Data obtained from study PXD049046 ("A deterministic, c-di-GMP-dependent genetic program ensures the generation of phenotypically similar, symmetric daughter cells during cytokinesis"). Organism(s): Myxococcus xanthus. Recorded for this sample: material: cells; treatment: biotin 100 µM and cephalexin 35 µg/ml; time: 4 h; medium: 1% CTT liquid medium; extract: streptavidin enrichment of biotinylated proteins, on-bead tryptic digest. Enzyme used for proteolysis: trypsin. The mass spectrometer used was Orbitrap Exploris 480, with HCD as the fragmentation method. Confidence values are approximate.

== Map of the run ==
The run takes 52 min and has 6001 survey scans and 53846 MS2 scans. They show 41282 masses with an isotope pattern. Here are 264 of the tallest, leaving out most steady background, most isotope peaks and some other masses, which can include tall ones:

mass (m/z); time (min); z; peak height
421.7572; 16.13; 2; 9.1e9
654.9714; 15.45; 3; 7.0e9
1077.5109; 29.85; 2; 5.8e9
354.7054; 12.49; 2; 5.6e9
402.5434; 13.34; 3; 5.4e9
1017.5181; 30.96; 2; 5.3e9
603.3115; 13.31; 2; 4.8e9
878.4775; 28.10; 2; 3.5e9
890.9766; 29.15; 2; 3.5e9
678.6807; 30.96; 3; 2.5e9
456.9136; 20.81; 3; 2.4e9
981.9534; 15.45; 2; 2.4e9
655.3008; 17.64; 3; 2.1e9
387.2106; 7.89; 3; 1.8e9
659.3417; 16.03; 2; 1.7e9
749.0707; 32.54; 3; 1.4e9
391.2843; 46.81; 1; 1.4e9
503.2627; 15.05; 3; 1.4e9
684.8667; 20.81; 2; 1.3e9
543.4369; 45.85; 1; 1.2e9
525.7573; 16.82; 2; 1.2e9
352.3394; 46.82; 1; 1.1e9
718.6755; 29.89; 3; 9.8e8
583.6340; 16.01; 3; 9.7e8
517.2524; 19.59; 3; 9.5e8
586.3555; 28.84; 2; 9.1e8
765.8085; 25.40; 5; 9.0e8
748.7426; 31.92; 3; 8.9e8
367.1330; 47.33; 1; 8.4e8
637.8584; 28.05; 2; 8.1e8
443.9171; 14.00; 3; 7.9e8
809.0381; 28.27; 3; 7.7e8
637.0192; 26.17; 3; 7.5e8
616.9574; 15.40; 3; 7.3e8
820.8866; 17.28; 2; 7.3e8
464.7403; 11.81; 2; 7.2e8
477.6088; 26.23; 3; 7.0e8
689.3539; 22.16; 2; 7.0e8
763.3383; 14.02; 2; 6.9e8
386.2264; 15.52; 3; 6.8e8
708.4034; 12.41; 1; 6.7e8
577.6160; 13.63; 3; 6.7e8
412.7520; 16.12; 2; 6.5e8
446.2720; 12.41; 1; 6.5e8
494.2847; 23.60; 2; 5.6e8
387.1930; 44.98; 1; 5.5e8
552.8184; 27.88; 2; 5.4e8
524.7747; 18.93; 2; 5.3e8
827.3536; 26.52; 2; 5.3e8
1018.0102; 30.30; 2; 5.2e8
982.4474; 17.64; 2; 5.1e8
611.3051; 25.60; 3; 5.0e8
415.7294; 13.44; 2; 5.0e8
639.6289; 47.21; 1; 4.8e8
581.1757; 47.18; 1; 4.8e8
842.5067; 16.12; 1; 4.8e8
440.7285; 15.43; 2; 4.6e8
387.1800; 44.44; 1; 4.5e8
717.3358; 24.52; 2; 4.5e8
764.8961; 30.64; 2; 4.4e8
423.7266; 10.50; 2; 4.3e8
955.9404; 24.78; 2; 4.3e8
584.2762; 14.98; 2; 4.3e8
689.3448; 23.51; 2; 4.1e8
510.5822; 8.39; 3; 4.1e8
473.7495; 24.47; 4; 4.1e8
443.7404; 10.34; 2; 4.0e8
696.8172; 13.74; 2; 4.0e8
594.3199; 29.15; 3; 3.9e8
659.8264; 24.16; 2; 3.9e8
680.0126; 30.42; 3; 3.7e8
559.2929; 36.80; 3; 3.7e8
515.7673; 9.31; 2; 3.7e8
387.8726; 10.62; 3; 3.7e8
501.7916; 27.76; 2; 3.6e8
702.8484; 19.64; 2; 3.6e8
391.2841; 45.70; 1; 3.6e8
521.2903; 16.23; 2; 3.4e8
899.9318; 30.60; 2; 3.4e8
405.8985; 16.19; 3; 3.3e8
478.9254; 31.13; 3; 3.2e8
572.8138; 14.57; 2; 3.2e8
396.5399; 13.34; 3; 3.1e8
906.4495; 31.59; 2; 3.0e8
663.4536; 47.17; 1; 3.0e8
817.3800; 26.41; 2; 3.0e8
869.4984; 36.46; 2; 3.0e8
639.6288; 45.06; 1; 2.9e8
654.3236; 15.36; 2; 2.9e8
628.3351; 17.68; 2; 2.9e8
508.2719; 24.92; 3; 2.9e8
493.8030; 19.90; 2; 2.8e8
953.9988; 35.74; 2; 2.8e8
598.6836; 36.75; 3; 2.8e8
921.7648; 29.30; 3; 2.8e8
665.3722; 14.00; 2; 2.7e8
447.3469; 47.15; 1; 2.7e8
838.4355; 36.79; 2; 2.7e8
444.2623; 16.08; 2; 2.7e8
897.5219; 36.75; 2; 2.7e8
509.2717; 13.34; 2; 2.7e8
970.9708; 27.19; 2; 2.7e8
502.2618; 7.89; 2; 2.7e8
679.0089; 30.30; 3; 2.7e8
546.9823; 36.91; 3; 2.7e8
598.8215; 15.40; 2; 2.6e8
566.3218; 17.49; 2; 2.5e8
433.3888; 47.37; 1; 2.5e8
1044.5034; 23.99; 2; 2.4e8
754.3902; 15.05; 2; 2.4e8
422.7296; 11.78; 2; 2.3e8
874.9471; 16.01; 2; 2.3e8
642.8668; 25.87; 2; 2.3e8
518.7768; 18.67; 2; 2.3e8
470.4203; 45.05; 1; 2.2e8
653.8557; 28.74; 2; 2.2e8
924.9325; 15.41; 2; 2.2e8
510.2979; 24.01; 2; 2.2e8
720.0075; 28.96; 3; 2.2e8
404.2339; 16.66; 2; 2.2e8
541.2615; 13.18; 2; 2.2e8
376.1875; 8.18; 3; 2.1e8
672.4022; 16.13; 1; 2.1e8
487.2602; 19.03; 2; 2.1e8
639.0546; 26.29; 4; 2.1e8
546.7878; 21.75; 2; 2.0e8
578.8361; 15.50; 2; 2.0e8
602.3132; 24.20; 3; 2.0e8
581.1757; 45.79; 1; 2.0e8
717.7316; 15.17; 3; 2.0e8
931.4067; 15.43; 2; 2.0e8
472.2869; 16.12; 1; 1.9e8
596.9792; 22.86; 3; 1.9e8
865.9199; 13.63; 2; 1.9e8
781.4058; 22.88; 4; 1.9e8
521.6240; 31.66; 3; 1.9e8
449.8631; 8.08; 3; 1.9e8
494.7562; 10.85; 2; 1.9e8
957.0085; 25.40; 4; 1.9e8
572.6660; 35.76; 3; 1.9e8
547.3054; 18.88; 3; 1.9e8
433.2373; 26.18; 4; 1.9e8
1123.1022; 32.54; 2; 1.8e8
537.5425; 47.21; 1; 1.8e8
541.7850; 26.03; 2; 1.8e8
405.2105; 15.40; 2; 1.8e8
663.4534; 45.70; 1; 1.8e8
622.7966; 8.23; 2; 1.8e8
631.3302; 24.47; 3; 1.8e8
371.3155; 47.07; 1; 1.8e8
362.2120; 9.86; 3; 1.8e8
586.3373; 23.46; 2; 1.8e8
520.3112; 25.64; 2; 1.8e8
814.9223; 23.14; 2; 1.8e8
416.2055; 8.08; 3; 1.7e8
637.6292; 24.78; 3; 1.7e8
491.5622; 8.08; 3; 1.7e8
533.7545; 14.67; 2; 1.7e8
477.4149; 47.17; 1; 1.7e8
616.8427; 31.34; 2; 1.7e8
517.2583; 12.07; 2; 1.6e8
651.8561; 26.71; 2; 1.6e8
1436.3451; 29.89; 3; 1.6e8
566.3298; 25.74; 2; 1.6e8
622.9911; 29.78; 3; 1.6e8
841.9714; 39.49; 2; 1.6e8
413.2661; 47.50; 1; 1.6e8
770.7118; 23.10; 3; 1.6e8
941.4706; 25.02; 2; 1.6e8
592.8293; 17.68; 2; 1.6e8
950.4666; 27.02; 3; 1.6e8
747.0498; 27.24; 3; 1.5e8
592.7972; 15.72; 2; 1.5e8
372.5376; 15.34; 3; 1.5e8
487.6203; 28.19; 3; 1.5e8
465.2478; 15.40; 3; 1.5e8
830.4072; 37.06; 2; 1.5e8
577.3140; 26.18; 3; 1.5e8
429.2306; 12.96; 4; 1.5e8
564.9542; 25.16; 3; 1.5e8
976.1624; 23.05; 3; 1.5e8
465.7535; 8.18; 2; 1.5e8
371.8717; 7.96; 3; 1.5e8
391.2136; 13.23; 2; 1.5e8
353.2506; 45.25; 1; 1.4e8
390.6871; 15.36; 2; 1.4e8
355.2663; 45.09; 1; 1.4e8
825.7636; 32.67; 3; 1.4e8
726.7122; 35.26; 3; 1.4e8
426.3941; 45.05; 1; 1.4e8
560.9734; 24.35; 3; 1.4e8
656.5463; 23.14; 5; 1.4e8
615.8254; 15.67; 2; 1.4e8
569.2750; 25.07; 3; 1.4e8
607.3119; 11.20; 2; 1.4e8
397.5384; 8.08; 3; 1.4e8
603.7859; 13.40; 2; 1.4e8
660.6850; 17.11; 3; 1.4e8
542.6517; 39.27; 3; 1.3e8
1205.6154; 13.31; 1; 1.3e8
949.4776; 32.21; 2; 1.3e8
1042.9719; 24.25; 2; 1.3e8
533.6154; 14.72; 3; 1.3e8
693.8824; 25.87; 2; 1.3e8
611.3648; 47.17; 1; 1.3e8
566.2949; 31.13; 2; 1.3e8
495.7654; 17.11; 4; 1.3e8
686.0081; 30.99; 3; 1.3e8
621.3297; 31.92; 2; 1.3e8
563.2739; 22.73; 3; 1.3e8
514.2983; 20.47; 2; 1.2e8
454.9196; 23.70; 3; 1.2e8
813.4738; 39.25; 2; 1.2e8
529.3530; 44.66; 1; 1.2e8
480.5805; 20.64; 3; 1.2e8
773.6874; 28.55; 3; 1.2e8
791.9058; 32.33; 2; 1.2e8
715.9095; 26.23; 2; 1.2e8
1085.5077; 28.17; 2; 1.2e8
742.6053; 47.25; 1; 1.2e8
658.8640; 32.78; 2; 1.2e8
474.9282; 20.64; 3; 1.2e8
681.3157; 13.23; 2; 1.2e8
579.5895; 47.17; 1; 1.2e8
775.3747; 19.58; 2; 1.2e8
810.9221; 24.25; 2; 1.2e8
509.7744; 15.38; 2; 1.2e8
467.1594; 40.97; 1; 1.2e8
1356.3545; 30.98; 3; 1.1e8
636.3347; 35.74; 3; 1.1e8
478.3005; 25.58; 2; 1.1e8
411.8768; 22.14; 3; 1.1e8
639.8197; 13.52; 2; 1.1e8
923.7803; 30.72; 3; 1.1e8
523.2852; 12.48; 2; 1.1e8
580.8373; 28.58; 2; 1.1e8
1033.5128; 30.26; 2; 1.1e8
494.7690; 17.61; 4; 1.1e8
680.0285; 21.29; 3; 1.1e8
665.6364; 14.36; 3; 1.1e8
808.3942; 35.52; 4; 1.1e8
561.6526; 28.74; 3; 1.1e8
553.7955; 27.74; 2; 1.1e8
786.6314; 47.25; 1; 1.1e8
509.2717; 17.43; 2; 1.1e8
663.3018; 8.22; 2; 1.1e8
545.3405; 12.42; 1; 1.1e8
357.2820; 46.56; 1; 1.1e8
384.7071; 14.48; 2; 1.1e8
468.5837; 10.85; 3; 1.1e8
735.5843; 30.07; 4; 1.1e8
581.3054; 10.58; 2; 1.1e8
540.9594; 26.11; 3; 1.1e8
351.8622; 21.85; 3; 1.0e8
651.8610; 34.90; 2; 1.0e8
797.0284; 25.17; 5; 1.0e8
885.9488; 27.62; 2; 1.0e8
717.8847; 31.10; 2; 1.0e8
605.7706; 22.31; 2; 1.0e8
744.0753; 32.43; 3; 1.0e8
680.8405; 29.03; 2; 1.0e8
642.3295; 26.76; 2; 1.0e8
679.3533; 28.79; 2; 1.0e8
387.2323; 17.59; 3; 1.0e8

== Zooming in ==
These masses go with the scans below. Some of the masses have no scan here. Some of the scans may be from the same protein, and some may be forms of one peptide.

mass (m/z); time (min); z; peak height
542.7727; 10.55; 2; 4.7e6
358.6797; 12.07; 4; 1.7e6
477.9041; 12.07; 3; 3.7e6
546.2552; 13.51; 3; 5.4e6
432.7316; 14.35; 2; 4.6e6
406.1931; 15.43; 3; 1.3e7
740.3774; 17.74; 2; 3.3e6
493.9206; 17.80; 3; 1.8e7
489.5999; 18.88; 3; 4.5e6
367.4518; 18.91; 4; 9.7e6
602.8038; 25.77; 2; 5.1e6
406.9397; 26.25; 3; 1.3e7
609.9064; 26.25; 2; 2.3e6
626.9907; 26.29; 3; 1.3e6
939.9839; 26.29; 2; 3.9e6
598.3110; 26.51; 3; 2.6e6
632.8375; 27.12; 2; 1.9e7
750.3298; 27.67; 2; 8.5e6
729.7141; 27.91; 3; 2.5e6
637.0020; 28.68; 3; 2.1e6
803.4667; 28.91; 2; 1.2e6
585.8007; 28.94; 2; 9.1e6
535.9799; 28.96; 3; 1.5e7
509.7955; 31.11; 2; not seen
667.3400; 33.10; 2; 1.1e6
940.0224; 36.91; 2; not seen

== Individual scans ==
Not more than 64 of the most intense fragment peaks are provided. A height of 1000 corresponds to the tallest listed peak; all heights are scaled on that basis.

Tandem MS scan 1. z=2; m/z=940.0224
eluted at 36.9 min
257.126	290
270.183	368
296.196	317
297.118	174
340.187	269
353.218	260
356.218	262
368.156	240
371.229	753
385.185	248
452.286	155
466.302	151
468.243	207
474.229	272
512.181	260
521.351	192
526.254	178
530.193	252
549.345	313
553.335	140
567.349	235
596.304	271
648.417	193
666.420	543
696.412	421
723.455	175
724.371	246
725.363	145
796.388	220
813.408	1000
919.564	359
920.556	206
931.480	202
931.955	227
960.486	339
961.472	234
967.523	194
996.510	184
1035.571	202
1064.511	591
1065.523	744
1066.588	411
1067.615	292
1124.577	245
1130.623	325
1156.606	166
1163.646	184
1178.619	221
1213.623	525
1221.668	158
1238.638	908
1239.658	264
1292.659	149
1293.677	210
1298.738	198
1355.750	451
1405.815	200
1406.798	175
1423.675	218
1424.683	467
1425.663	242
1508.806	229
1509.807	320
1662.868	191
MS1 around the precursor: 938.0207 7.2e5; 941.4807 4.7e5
Peptide call: GVLTPVVGPVFPLEQGAQA
Confidence: 90%
Peak labels: y5 474.229, y8 813.408, y9 960.486, y11 1156.606, y12 1213.623, y15 1508.806, b3 270.183, b4 371.229, b6 567.349, b7 666.420, b10 919.564, b14 1405.815, y8-NH3 796.388, b4-H2O 353.218, b6-H2O 549.345, b7-H2O 648.417, int. QGA 257.126, int. PVV 296.196, int. PLE 340.187, int. QGAQ 385.185, int. PLEQ 468.243, int. PLEQGA 596.304, y15 M+1 1509.807

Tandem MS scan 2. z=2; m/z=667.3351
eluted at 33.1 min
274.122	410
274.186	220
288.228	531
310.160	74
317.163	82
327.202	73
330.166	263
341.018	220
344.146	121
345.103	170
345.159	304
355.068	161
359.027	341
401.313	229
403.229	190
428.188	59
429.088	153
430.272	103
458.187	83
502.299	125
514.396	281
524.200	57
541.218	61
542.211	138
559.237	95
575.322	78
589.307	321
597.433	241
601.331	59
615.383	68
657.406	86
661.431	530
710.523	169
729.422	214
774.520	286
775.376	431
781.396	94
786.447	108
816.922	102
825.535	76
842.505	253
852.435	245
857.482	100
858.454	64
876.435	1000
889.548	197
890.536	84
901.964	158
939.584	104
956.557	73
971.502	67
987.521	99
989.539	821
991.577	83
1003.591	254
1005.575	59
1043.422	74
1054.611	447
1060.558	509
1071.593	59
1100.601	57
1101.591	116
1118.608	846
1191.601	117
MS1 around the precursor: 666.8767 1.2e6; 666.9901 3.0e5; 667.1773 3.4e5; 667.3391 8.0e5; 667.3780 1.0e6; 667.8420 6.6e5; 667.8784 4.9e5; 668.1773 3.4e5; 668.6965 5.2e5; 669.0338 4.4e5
Peptide call: AAMALTWWEVR
Confidence: 90%
Peak labels: y2 274.186, y3 403.229, y4 589.307, y5 775.376, y6 876.435, y8 1060.558, y9 1191.601, b3 274.122, b4 345.159, y7-H2O 971.502, a4 317.163

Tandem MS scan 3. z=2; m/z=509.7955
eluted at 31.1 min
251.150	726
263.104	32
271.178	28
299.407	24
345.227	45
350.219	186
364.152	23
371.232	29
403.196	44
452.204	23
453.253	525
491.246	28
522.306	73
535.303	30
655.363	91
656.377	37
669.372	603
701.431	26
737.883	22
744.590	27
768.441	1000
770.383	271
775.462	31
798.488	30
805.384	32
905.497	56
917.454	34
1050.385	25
Peptide call: LHVFSFLR
Confidence: 99%
Peak labels: y4 522.306, y5 669.372, y6 768.441, y7 905.497, y7^2 453.253, b2 251.150, b3 350.219, y2-NH3 271.178

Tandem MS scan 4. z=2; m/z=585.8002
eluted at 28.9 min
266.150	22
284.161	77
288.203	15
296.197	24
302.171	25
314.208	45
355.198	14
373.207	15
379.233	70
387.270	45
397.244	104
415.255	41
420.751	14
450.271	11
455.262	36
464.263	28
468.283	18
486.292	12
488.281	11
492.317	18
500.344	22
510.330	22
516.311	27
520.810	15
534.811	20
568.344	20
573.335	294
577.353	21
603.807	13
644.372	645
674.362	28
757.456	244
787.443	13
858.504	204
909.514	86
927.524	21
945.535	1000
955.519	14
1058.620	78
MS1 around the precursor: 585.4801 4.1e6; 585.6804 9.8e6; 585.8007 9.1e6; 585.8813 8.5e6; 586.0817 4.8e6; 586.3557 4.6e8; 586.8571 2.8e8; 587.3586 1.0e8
Peptide call: YGYLWLAER
Confidence: 90%
Peak labels: y4 488.281, y5 674.362, y6 787.443
Another precursor seems to contribute: LLSTIAGEVLR/2 at m/z 586.36, with y2 288.203, b3 314.208, y3 387.270, b4 415.255, y4 516.311, y5 573.335, y6 644.372, y7 757.456, y8 858.504, y9 945.535, y10 1058.620

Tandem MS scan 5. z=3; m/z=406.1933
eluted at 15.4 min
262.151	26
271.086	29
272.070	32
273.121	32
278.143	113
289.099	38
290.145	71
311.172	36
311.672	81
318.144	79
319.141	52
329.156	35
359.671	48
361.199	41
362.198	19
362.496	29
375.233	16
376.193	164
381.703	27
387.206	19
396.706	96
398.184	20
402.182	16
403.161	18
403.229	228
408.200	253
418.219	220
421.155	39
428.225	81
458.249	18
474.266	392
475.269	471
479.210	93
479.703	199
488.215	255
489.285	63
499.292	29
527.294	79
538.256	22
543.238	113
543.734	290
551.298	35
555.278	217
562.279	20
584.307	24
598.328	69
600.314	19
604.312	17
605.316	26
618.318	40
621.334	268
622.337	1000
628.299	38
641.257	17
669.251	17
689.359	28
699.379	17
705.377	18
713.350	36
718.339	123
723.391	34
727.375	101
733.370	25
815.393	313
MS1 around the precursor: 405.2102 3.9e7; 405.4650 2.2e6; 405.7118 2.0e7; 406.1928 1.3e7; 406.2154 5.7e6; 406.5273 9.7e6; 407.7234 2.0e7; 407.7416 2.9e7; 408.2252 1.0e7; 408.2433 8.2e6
Peptide call: LQC[+57.0215]PYHGWR
Confidence: 99%
Peak labels: y2 361.199, y3 418.219, y4 555.278, y4^2 278.143, y5 718.339, y5^2 359.671, y6 815.393, y6^2 408.200, y7^2 488.215, b3 402.182, y4-NH3 538.256, y7-NH3^2 479.703, y8-NH3^2 543.734, int. PYH 398.184, int. C[+57.0215]PY 421.155

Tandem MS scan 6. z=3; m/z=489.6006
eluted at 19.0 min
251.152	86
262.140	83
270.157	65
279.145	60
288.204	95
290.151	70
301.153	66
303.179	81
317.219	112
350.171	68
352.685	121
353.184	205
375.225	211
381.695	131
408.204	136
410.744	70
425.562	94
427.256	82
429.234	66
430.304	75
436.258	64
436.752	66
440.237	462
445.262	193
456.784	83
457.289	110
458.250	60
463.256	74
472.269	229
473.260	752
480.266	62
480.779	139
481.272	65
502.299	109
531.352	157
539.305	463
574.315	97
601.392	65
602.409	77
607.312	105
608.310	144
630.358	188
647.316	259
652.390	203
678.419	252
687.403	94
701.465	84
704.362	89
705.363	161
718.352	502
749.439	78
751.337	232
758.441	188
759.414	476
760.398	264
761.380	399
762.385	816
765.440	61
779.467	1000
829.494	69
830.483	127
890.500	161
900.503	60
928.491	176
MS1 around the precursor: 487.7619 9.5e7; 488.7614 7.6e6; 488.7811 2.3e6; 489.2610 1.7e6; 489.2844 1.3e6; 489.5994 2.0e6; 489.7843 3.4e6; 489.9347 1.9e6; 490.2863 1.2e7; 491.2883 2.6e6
Peptide call: LDRFDAPLVHQR
Confidence: 99%
Peak labels: y2 303.179, y3 440.237, y4 539.305, y4^2 270.157, y5 652.390, y6 749.439, y6^2 375.225, y7^2 410.744, b5 647.316, b6 718.352, b7^2 408.204, b8 928.491

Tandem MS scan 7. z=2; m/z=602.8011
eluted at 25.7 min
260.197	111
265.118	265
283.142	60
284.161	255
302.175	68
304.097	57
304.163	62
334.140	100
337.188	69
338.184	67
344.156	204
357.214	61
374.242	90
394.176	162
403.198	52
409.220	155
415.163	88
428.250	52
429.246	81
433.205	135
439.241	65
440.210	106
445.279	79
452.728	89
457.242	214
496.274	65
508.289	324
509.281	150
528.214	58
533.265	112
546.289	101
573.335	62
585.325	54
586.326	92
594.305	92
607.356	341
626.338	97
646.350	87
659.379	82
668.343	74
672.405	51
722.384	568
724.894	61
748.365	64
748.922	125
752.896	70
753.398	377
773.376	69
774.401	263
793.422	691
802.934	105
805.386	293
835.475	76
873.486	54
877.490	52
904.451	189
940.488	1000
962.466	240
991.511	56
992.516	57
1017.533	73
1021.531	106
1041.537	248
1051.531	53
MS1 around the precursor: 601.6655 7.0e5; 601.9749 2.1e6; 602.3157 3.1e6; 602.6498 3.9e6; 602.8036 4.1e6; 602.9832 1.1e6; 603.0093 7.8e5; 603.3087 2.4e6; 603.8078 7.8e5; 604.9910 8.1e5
Peptide call: YTFADVVAYR
Confidence: 99%
Peak labels: y2 338.184, y3 409.220, y4 508.289, y5 607.356, y6 722.384, y7 793.422, y8 940.488, y9 1041.537, b2 265.118, b3-H2O 394.176, int. FAD 334.140
Another precursor seems to contribute: STLVGHDTFTK/2 at m/z 603.31, with y4 496.274, y6 748.365, y7 805.386, y8 904.451, y9 1017.533

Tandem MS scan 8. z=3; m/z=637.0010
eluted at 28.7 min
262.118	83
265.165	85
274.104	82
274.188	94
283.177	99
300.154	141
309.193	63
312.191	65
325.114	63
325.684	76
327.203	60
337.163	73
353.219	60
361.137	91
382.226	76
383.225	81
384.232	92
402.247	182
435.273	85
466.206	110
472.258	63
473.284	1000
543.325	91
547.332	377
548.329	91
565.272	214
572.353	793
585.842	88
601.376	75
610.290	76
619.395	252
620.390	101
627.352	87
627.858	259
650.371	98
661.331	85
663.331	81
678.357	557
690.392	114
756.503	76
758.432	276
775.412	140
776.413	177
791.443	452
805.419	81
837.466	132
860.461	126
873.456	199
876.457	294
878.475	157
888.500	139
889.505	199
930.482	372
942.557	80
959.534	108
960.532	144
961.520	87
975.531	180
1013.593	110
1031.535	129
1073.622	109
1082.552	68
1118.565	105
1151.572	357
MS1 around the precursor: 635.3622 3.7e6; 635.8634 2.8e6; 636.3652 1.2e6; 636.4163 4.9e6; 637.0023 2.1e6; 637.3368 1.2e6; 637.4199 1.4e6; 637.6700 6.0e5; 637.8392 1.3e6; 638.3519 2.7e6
Peptide call: AGAHEVLLSTGDWVAQVR
Confidence: 99%
Peak labels: y2 274.188, y3 402.247, y4 473.284, y5 572.353, y6 758.432, y7 873.456, y8 930.482, y9 1031.535, y10 1118.565, b4 337.163, b5 466.206, b6 565.272, b7 678.357, b8 791.443, b9 878.475, b12 1151.572, b9-H2O 860.461, b10-H2O 961.520, int. TGD 274.104, int. STGD 361.137

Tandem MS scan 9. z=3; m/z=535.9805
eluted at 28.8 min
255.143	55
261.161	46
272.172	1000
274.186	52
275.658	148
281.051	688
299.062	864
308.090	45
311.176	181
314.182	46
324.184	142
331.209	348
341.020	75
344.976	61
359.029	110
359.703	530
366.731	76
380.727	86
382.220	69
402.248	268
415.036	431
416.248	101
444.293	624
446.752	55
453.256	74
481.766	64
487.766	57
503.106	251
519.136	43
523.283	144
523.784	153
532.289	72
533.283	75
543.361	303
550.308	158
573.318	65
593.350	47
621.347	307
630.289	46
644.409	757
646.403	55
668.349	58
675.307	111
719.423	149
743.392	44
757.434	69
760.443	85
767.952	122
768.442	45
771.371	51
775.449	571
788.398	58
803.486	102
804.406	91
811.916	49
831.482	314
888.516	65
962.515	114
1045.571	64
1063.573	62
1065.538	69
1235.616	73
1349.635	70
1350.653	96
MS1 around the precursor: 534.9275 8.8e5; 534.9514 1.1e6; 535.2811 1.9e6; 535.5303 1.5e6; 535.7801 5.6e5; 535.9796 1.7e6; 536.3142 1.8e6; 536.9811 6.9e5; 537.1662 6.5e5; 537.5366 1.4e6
Peptide call: APQRPAPIMTVLGVR
Confidence: 99%
Peak labels: y2 274.186, y3 331.209, y4 444.293, y5 543.361, y6 644.409, y7 775.449, y13^2 719.423, y14^2 767.952, b4 453.256, b5 550.308, b5^2 275.658, b6 621.347, b6^2 311.176, b7^2 359.703, b8 831.482, b8^2 416.248, b9 962.515, b9^2 481.766, b10 1063.573, b10^2 532.289, y3-NH3 314.182, y7-H2O 757.434, b5-NH3 533.283, b10-H2O 1045.571, b10-H2O^2 523.283, a6 593.350, a8 803.486, int. PQR 382.220, b10-H2O^2 M+1 523.784

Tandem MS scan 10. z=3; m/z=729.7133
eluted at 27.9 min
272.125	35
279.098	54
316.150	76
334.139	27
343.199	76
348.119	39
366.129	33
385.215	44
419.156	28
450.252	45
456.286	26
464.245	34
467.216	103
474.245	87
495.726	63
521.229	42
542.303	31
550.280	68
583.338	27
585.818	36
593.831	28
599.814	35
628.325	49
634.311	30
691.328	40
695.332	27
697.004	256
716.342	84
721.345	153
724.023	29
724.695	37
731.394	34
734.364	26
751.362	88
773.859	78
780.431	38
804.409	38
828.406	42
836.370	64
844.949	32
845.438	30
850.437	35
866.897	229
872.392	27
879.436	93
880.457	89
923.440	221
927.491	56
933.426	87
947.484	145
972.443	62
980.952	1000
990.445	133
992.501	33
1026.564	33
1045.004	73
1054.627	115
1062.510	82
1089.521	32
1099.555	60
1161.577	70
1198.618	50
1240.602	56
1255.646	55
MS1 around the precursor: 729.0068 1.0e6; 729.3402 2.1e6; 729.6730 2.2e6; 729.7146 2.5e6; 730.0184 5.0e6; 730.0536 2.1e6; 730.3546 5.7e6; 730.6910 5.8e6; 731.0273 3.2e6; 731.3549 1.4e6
Peptide call: EKTGGLGANVVVDPVGGDIFDK
Confidence: 90%
Peak labels: y7 751.362, y8 850.437, y9 947.484, y9^2 474.245, y10 1062.510, y11 1161.577, b10 927.491, b10^2 464.245, b11 1026.564
Another precursor seems to contribute: VKDLWDRGEVGPDSLC[+57.0215]WR/3 at m/z 730.02, with b3 343.199, y3 521.229, y4 634.311, y5 721.345, y6 836.370, y7 933.426, y8 990.445, y9 1089.521, b9 1099.555, b10 1198.618, b11 1255.646

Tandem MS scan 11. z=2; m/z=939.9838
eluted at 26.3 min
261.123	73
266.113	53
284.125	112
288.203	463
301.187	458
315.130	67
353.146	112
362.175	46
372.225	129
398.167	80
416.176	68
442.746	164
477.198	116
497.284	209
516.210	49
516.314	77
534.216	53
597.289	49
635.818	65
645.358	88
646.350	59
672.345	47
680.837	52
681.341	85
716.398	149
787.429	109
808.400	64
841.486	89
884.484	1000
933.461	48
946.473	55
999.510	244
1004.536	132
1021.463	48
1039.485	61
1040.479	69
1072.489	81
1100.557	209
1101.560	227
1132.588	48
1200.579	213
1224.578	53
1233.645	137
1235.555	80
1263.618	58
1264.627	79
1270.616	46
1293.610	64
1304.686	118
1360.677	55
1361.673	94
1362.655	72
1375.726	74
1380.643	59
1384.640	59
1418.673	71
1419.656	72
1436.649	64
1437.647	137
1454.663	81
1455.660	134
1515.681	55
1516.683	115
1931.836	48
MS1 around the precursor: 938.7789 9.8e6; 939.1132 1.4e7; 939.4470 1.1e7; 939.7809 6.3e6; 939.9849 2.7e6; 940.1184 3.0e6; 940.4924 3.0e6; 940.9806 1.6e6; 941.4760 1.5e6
Peptide call: LFNEAATQYGAEVLAPGK
Confidence: 90%
Peak labels: y3 301.187, y4 372.225, y9 841.486, y10 1004.536, y11 1132.588, y12 1233.645, y13 1304.686, y14 1375.726, b9-NH3 1021.463
Another precursor seems to contribute: ETANPPVHVYDSSGPYTDPAAELDLR/3 at m/z 938.78, with y2 288.203, b4 416.176, y4 516.314, y5 645.358, y6 716.398, y7 787.429, y8 884.484, y9 999.510, y10 1100.557, y11 1263.618, y12 1360.677, b14 1454.663

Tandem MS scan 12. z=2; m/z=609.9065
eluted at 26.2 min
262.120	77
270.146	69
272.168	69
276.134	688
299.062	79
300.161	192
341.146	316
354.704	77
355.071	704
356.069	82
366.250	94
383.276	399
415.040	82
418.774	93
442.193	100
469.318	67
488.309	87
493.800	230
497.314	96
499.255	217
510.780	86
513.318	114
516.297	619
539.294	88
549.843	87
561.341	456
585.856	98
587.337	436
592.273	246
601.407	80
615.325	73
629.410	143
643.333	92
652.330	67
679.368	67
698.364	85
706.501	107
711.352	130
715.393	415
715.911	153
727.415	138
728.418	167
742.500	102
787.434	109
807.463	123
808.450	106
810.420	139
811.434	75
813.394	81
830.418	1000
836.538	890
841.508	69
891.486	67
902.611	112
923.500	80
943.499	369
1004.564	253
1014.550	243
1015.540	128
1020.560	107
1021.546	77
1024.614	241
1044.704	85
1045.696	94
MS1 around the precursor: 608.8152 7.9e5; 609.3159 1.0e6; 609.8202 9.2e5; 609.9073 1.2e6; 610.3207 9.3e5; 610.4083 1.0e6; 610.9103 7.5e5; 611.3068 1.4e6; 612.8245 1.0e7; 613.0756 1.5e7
Peptide call: LLRPLLPVAAR
Confidence: 90%
Peak labels: y5 513.318, y8 836.538, y8^2 418.774, b3 383.276, b6 706.501, b8 902.611, b10 1044.704, y9-NH3^2 488.309, b3-NH3 366.250

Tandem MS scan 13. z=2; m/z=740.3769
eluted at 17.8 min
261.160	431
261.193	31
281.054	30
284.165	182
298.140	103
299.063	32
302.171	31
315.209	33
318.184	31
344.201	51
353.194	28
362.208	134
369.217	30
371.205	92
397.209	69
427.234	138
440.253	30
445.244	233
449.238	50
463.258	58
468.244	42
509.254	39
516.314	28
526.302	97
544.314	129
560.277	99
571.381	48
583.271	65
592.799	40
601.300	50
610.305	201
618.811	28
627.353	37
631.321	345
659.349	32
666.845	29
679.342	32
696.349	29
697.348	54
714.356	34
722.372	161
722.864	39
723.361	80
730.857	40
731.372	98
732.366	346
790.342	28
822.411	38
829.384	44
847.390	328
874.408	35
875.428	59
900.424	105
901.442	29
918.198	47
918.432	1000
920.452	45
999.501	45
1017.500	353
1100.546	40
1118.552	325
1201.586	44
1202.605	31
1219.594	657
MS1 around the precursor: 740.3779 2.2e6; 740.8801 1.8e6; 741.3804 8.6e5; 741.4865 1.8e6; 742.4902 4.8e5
Peptide call: FITTVADTPYSHK
Confidence: 99%
Peak labels: y3 371.205, y5 631.321, y6 732.366, y7 847.390, y8 918.432, y9 1017.500, y9^2 509.254, y10 1118.552, y11 1219.594, y11^2 610.305, y12^2 666.845, b2 261.160, b3 362.208, b4 463.258, y3-H2O 353.194, y6-H2O 714.356, y7-H2O 829.384, y8-H2O 900.424, y9-H2O 999.501, y10-H2O 1100.546, y11-H2O 1201.586, y11-H2O^2 601.300, b3-H2O 344.201, b4-H2O 445.244, b5-H2O 544.314, precursor-H2O^2 731.372, int. TTV 302.171

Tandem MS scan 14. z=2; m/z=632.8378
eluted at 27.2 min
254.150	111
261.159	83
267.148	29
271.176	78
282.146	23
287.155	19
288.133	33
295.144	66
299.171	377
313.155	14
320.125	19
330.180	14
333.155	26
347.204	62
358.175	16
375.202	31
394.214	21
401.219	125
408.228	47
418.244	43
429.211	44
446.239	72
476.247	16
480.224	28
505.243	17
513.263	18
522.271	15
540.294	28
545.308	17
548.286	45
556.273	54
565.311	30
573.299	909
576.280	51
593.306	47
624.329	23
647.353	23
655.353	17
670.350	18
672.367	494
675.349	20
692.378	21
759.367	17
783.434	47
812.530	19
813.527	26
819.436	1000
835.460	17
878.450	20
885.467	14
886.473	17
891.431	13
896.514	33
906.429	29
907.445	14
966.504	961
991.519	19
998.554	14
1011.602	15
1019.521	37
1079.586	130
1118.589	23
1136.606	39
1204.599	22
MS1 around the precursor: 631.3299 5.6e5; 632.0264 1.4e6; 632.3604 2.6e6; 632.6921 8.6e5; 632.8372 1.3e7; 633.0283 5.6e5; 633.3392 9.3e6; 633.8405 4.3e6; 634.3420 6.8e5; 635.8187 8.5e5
Peptide call: ANIFFVPETAR
Confidence: 99%
Peak labels: y3 347.204, y4 476.247, y5 573.299, y5^2 287.155, y6 672.367, y7 819.436, y8 966.504, y9 1079.586, y9^2 540.294, b3 299.171, b4 446.239, b5 593.306, b6 692.378, b9 1019.521, y3-NH3 330.180, y5-NH3 556.273, y7-H2O^2 401.219, b3-NH3 282.146, b4-NH3 429.211, b5-NH3 576.280, b6-NH3 675.349, a3 271.176, a4 418.244, a5 565.311, a9 991.519, precursor-NH3^2 624.329, int. IF 261.159, int. FF-CO 267.148, int. FF 295.144, int. NIF 375.202, int. FFV 394.214, int. IFF 408.228, int. NIFF 522.271

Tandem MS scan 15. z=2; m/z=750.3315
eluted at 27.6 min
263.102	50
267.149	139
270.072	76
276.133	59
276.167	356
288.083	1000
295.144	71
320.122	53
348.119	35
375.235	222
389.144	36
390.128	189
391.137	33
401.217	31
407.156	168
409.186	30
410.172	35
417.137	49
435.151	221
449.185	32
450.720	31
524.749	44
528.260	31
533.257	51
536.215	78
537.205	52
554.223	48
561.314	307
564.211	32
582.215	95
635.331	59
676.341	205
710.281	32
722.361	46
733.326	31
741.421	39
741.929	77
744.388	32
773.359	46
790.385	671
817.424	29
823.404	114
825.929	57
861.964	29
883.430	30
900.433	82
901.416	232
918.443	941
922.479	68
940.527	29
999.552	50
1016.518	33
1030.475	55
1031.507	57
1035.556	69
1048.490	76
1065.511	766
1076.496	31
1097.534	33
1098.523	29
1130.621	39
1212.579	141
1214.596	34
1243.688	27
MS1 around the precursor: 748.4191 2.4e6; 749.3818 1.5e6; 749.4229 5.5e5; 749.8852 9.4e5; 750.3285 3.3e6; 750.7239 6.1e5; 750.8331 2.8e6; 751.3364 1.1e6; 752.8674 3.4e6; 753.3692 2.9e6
Peptide call: DGDFFQNDWVTR
Confidence: 99%
Peak labels: y2 276.167, y3 375.235, y4 561.314, y5 676.341, y6 790.385, y7 918.443, y8 1065.511, y8^2 533.257, y9 1212.579, b3 288.083, b4 435.151, b5 582.215, b6 710.281, y6-NH3 773.359, y7-H2O 900.433, y7-NH3 901.416, y7-H2O^2 450.720, y8-NH3 1048.490, y8-NH3^2 524.749, b3-H2O 270.072, b4-H2O 417.137, b5-H2O 564.211, a4 407.156, a5 554.223, int. DF 263.102, int. FF-CO 267.149, int. FQ 276.133, int. FF 295.144, int. GDF 320.122, int. DFF 410.172

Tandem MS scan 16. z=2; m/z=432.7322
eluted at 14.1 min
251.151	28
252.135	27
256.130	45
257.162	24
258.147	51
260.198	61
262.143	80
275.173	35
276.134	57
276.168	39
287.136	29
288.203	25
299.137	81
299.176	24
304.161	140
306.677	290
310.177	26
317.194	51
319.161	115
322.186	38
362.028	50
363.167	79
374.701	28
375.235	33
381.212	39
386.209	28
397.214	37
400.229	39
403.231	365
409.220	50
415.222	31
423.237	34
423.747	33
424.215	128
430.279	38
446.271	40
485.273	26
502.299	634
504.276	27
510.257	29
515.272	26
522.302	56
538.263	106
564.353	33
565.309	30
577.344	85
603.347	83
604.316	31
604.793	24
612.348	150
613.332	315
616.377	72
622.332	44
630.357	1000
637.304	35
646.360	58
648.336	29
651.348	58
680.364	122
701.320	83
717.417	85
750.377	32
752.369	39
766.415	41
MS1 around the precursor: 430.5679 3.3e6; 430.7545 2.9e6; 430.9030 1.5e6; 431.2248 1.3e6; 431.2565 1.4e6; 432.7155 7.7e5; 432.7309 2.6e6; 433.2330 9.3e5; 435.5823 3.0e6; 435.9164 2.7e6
Peptide call: SFQVVER
Confidence: 95%
Peak labels: y2 304.161, y3 403.231, y4 502.299, y5 630.357, b3 363.167, y2-NH3 287.136, y4-NH3 485.273, y5-H2O 612.348, y5-NH3 613.332, y5-H2O^2 306.677, precursor-NH3^2 424.215, int. FQ 276.134

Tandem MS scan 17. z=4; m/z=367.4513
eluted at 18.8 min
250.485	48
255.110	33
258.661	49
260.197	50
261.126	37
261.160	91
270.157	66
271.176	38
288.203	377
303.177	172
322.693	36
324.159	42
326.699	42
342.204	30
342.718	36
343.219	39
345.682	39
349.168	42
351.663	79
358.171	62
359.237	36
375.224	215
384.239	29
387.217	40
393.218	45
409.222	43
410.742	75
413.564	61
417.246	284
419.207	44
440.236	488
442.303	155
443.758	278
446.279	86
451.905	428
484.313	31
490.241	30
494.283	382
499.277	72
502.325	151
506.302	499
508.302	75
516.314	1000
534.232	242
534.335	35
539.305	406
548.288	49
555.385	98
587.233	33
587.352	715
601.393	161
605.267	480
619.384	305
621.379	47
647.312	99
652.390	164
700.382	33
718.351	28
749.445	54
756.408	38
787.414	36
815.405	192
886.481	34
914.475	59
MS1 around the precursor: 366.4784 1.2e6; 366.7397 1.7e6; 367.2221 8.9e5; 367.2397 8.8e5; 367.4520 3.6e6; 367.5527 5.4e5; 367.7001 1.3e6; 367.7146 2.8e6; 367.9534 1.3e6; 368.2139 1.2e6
The same neutral mass as scan 6, at another charge and at about the same time. Recurring here: that scan's y2, y3, y4, y4^2, y5, y6, y6^2 and y7^2.
Peptide call: LDRFDAPLVHQR
Confidence: 99%
Peak labels: y2 303.177, y3 440.236, y4 539.305, y4^2 270.157, y5 652.390, y5^2 326.699, y6 749.445, y6^2 375.224, y6^3 250.485, y7^2 410.742, y10^3 413.564, y11^3 451.905, b5 647.312, b5^2 324.159, b6 718.351, b7 815.405, a7 787.414, int. RFDA 490.241, int. DRFD 534.232

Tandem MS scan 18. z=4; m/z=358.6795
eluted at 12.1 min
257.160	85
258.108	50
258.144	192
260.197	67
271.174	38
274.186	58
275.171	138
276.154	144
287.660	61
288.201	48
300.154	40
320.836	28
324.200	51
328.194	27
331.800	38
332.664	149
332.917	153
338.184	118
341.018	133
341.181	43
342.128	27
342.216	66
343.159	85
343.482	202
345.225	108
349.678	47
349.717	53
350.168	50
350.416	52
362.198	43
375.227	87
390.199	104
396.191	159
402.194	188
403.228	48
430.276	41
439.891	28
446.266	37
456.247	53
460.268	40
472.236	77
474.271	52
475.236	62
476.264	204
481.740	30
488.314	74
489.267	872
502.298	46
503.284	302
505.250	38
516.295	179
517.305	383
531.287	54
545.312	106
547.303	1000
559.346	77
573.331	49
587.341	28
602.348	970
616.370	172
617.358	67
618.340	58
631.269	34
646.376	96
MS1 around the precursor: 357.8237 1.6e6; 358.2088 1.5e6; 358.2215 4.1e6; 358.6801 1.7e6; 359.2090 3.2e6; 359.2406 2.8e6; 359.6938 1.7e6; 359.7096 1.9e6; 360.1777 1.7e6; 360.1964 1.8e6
Peptide call: NLEDRTEVHYR
Confidence: 75%
Peak labels: y2 338.184, y3 475.236, y4^2 287.660, y7^3 320.836, y9^3 402.194, y10^3 439.891, y7-NH3^2 472.236

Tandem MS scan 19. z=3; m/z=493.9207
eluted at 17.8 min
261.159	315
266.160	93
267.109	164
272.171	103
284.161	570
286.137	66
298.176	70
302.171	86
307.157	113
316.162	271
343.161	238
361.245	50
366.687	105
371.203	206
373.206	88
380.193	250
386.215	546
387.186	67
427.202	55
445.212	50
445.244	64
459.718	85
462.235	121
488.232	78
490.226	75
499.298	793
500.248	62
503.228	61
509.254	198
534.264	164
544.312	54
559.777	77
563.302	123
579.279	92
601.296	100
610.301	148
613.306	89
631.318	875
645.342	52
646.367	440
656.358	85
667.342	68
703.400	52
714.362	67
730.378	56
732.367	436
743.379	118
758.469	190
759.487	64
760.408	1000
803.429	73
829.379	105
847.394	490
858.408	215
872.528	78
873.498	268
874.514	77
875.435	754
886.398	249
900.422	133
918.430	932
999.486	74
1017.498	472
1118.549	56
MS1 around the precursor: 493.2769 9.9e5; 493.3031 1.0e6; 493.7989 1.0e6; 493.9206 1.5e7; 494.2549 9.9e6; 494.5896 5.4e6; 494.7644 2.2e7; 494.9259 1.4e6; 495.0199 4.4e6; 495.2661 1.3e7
Same neutral mass as scan 13, in a different charge state and at about the same time. The peaks in common include scan 13's y5, y6, y7, y8, y9, y9^2, y10 and y11^2.
Peptide call: FITTVADTPYSHK
Confidence: 99%
Peak labels: y3 371.203, y4 534.264, y5 631.318, y5^2 316.162, y6 732.367, y6^2 366.687, y7 847.394, y8 918.430, y8^2 459.718, y9 1017.498, y9^2 509.254, y10 1118.549, y10^2 559.777, y11^2 610.301, b2 261.159, y2-H2O 266.160, y5-H2O 613.306, y5-H2O^2 307.157, y6-H2O 714.362, y7-H2O 829.379, y8-H2O 900.422, y9-H2O 999.486, y9-H2O^2 500.248, y11-H2O^2 601.296, b4-H2O 445.244, b5-H2O 544.312, b7-H2O 730.378, int. TTV-H2O 284.161, int. VAD 286.137, int. TTV 302.171, int. TTVA 373.206, int. TVAD 387.186

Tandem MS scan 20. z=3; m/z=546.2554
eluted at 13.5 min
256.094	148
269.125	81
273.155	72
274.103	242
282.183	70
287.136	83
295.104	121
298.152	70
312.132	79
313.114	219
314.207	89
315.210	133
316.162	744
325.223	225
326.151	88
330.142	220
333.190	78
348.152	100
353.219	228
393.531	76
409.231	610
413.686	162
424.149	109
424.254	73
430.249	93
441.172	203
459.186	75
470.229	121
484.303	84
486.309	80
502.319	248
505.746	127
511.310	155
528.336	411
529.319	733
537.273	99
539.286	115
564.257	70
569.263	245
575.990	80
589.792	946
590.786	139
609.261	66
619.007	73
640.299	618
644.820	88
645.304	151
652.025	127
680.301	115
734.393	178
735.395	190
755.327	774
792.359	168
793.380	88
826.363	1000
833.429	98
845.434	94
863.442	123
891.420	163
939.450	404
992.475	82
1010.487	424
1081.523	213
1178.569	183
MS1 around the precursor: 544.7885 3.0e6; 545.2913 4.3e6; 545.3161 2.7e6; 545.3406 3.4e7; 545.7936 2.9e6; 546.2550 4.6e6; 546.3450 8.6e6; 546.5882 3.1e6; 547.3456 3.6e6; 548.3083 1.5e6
Peptide call: DGTGQPAALADAC[+57.0215]PHR
Confidence: 99%
Peak labels: y3 409.231, y4 569.263, y5 640.299, y6 755.327, y7 826.363, y7^2 413.686, y8 939.450, y8^2 470.229, y9 1010.487, y9^2 505.746, y10 1081.523, y11 1178.569, y11^2 589.792, b3 274.103, b5 459.186, y9-H2O 992.475, y12-H2O^2 644.820, y12-NH3^2 645.304, b3-H2O 256.094, b4-H2O 313.114, b5-H2O 441.172, b7-H2O 609.261, b8-H2O 680.301, b9-H2O 793.380, int. TGQ-H2O 269.125, int. TGQ 287.136, int. PAAL 353.219, int. PAALA 424.254, int. PAALAD 539.286

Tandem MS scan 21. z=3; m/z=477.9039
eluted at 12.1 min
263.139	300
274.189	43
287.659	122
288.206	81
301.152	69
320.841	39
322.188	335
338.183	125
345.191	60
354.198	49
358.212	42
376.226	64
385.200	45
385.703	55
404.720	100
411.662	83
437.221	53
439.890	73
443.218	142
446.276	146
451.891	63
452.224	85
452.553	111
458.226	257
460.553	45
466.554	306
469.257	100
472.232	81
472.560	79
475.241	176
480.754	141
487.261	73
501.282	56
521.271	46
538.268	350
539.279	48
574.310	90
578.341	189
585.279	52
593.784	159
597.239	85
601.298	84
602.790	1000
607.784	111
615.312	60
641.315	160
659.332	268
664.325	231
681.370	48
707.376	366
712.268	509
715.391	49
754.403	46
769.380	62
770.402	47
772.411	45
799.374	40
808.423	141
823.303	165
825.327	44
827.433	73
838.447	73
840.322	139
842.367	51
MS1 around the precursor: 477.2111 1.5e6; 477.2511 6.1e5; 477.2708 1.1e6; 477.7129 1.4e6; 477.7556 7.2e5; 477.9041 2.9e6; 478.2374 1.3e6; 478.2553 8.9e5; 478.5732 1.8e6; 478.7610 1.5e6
Peptide call: NLEDRTEVHYR
Confidence: 99%
Peak labels: y2 338.183, y3 475.241, y4 574.310, y4^2 287.659, y7^2 480.754, y8^2 538.268, y9^2 602.790, y10^2 659.332, y10^3 439.890, y9-H2O^2 593.784, precursor-NH3^3 472.232

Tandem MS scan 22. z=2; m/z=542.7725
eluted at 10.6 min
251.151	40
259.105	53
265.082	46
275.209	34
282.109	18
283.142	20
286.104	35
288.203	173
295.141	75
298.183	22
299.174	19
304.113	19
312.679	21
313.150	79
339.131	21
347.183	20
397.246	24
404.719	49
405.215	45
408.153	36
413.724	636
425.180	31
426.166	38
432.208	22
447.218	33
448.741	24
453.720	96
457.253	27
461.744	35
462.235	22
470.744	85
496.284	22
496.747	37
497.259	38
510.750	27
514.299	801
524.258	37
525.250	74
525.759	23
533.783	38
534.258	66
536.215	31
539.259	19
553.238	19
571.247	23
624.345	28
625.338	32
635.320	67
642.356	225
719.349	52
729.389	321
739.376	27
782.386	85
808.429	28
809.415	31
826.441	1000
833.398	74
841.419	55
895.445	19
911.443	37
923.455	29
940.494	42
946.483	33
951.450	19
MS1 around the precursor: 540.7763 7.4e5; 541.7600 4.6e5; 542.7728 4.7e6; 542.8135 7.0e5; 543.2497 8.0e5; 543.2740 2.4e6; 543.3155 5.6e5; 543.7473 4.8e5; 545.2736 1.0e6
Peptide call: GSNPSQPELR
Confidence: 99%
Peak labels: y2 288.203, y4 514.299, y5 642.356, y6 729.389, y7 826.441, y7^2 413.724, y8^2 470.744, b3 259.105, b6 571.247, y4-H2O 496.284, y5-H2O 624.345, y5-H2O^2 312.679, y7-H2O 808.429, y7-NH3 809.415, y7-H2O^2 404.719, y7-NH3^2 405.215, y8-NH3 923.455, y8-H2O^2 461.744, y8-NH3^2 462.235, b4-NH3 339.131, b5-H2O 425.180, b5-NH3 426.166, b6-H2O 553.238, precursor-NH3^2 534.258, int. PSQ-H2O 295.141, int. PSQ 313.150

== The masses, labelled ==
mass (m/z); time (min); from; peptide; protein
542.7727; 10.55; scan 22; GSNPSQPELR; Iron-sulfur cluster-binding protein, Rieske family (Q1CYB2)
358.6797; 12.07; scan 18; NLEDRTEVHYR (uncertain); Iron-sulfur cluster-binding protein, Rieske family (Q1CYB2), if the peptide is right
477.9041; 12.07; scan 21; NLEDRTEVHYR; Iron-sulfur cluster-binding protein, Rieske family (Q1CYB2)
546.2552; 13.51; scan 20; DGTGQPAALADAC[+57.0215]PHR; Iron-sulfur cluster-binding protein, Rieske family (Q1CYB2)
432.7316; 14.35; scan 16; SFQVVER; Iron-sulfur cluster-binding protein, Rieske family (Q1CYB2)
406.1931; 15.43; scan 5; LQC[+57.0215]PYHGWR; Iron-sulfur cluster-binding protein, Rieske family (Q1CYB2)
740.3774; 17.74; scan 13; FITTVADTPYSHK; Iron-sulfur cluster-binding protein, Rieske family (Q1CYB2)
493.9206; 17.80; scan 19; FITTVADTPYSHK; Iron-sulfur cluster-binding protein, Rieske family (Q1CYB2)
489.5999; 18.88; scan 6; LDRFDAPLVHQR; Iron-sulfur cluster-binding protein, Rieske family (Q1CYB2)
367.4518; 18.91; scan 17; LDRFDAPLVHQR; Iron-sulfur cluster-binding protein, Rieske family (Q1CYB2)
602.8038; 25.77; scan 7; YTFADVVAYR; Cation acetate symporter (A0AAE6G4R2)
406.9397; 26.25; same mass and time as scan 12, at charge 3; LLRPLLPVAAR; Iron-sulfur cluster-binding protein, Rieske family (Q1CYB2)
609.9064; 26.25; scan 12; LLRPLLPVAAR; Iron-sulfur cluster-binding protein, Rieske family (Q1CYB2)
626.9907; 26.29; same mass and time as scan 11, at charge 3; LFNEAATQYGAEVLAPGK; Cation acetate symporter (A0AAE6G4R2)
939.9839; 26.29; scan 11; LFNEAATQYGAEVLAPGK; Cation acetate symporter (A0AAE6G4R2)
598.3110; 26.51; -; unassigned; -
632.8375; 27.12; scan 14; ANIFFVPETAR; Iron-sulfur cluster-binding protein, Rieske family (Q1CYB2)
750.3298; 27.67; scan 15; DGDFFQNDWVTR; Iron-sulfur cluster-binding protein, Rieske family (Q1CYB2)
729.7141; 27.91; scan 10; EKTGGLGANVVVDPVGGDIFDK; Putative oxidoreductase (Q8VQC9)
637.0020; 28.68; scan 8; AGAHEVLLSTGDWVAQVR; Putative oxidoreductase (Q8VQC9)
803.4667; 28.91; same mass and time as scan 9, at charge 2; APQRPAPIMTVLGVR; Iron-sulfur cluster-binding protein, Rieske family (Q1CYB2)
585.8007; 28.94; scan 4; YGYLWLAER; Iron-sulfur cluster-binding protein, Rieske family (Q1CYB2)
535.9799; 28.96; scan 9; APQRPAPIMTVLGVR; Iron-sulfur cluster-binding protein, Rieske family (Q1CYB2)
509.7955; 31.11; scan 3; LHVFSFLR; Iron-sulfur cluster-binding protein, Rieske family (Q1CYB2)
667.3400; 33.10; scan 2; AAMALTWWEVR; Iron-sulfur cluster-binding protein, Rieske family (Q1CYB2)
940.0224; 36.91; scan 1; GVLTPVVGPVFPLEQGAQA; Putative oxidoreductase (Q8VQC9)

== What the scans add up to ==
- Scans 1, 8 and 10: 3 peptides of Putative oxidoreductase (Q8VQC9). These scans cover residues 182-221 and 287-305 of its 325 residues.
- Scans 2, 3, 4, 5, 6, 9, 12, 13, 14, 15, 16, 17, 19, 20, 21 and 22: 14 peptides of Iron-sulfur cluster-binding protein, Rieske family (MXAN_6489, Q1CYB2). These scans cover residues 39-54, 69-77, 84-93, 99-114, 179-216, 242-252, 256-263, 268-289, 294-306 and 310-321 of its 349 residues. Scan 18 may belong here too.
- Scans 7 and 11: 2 peptides of Cation acetate symporter (BHS09_29285, A0AAE6G4R2). These scans cover residues 113-122 and 219-236 of its 544 residues.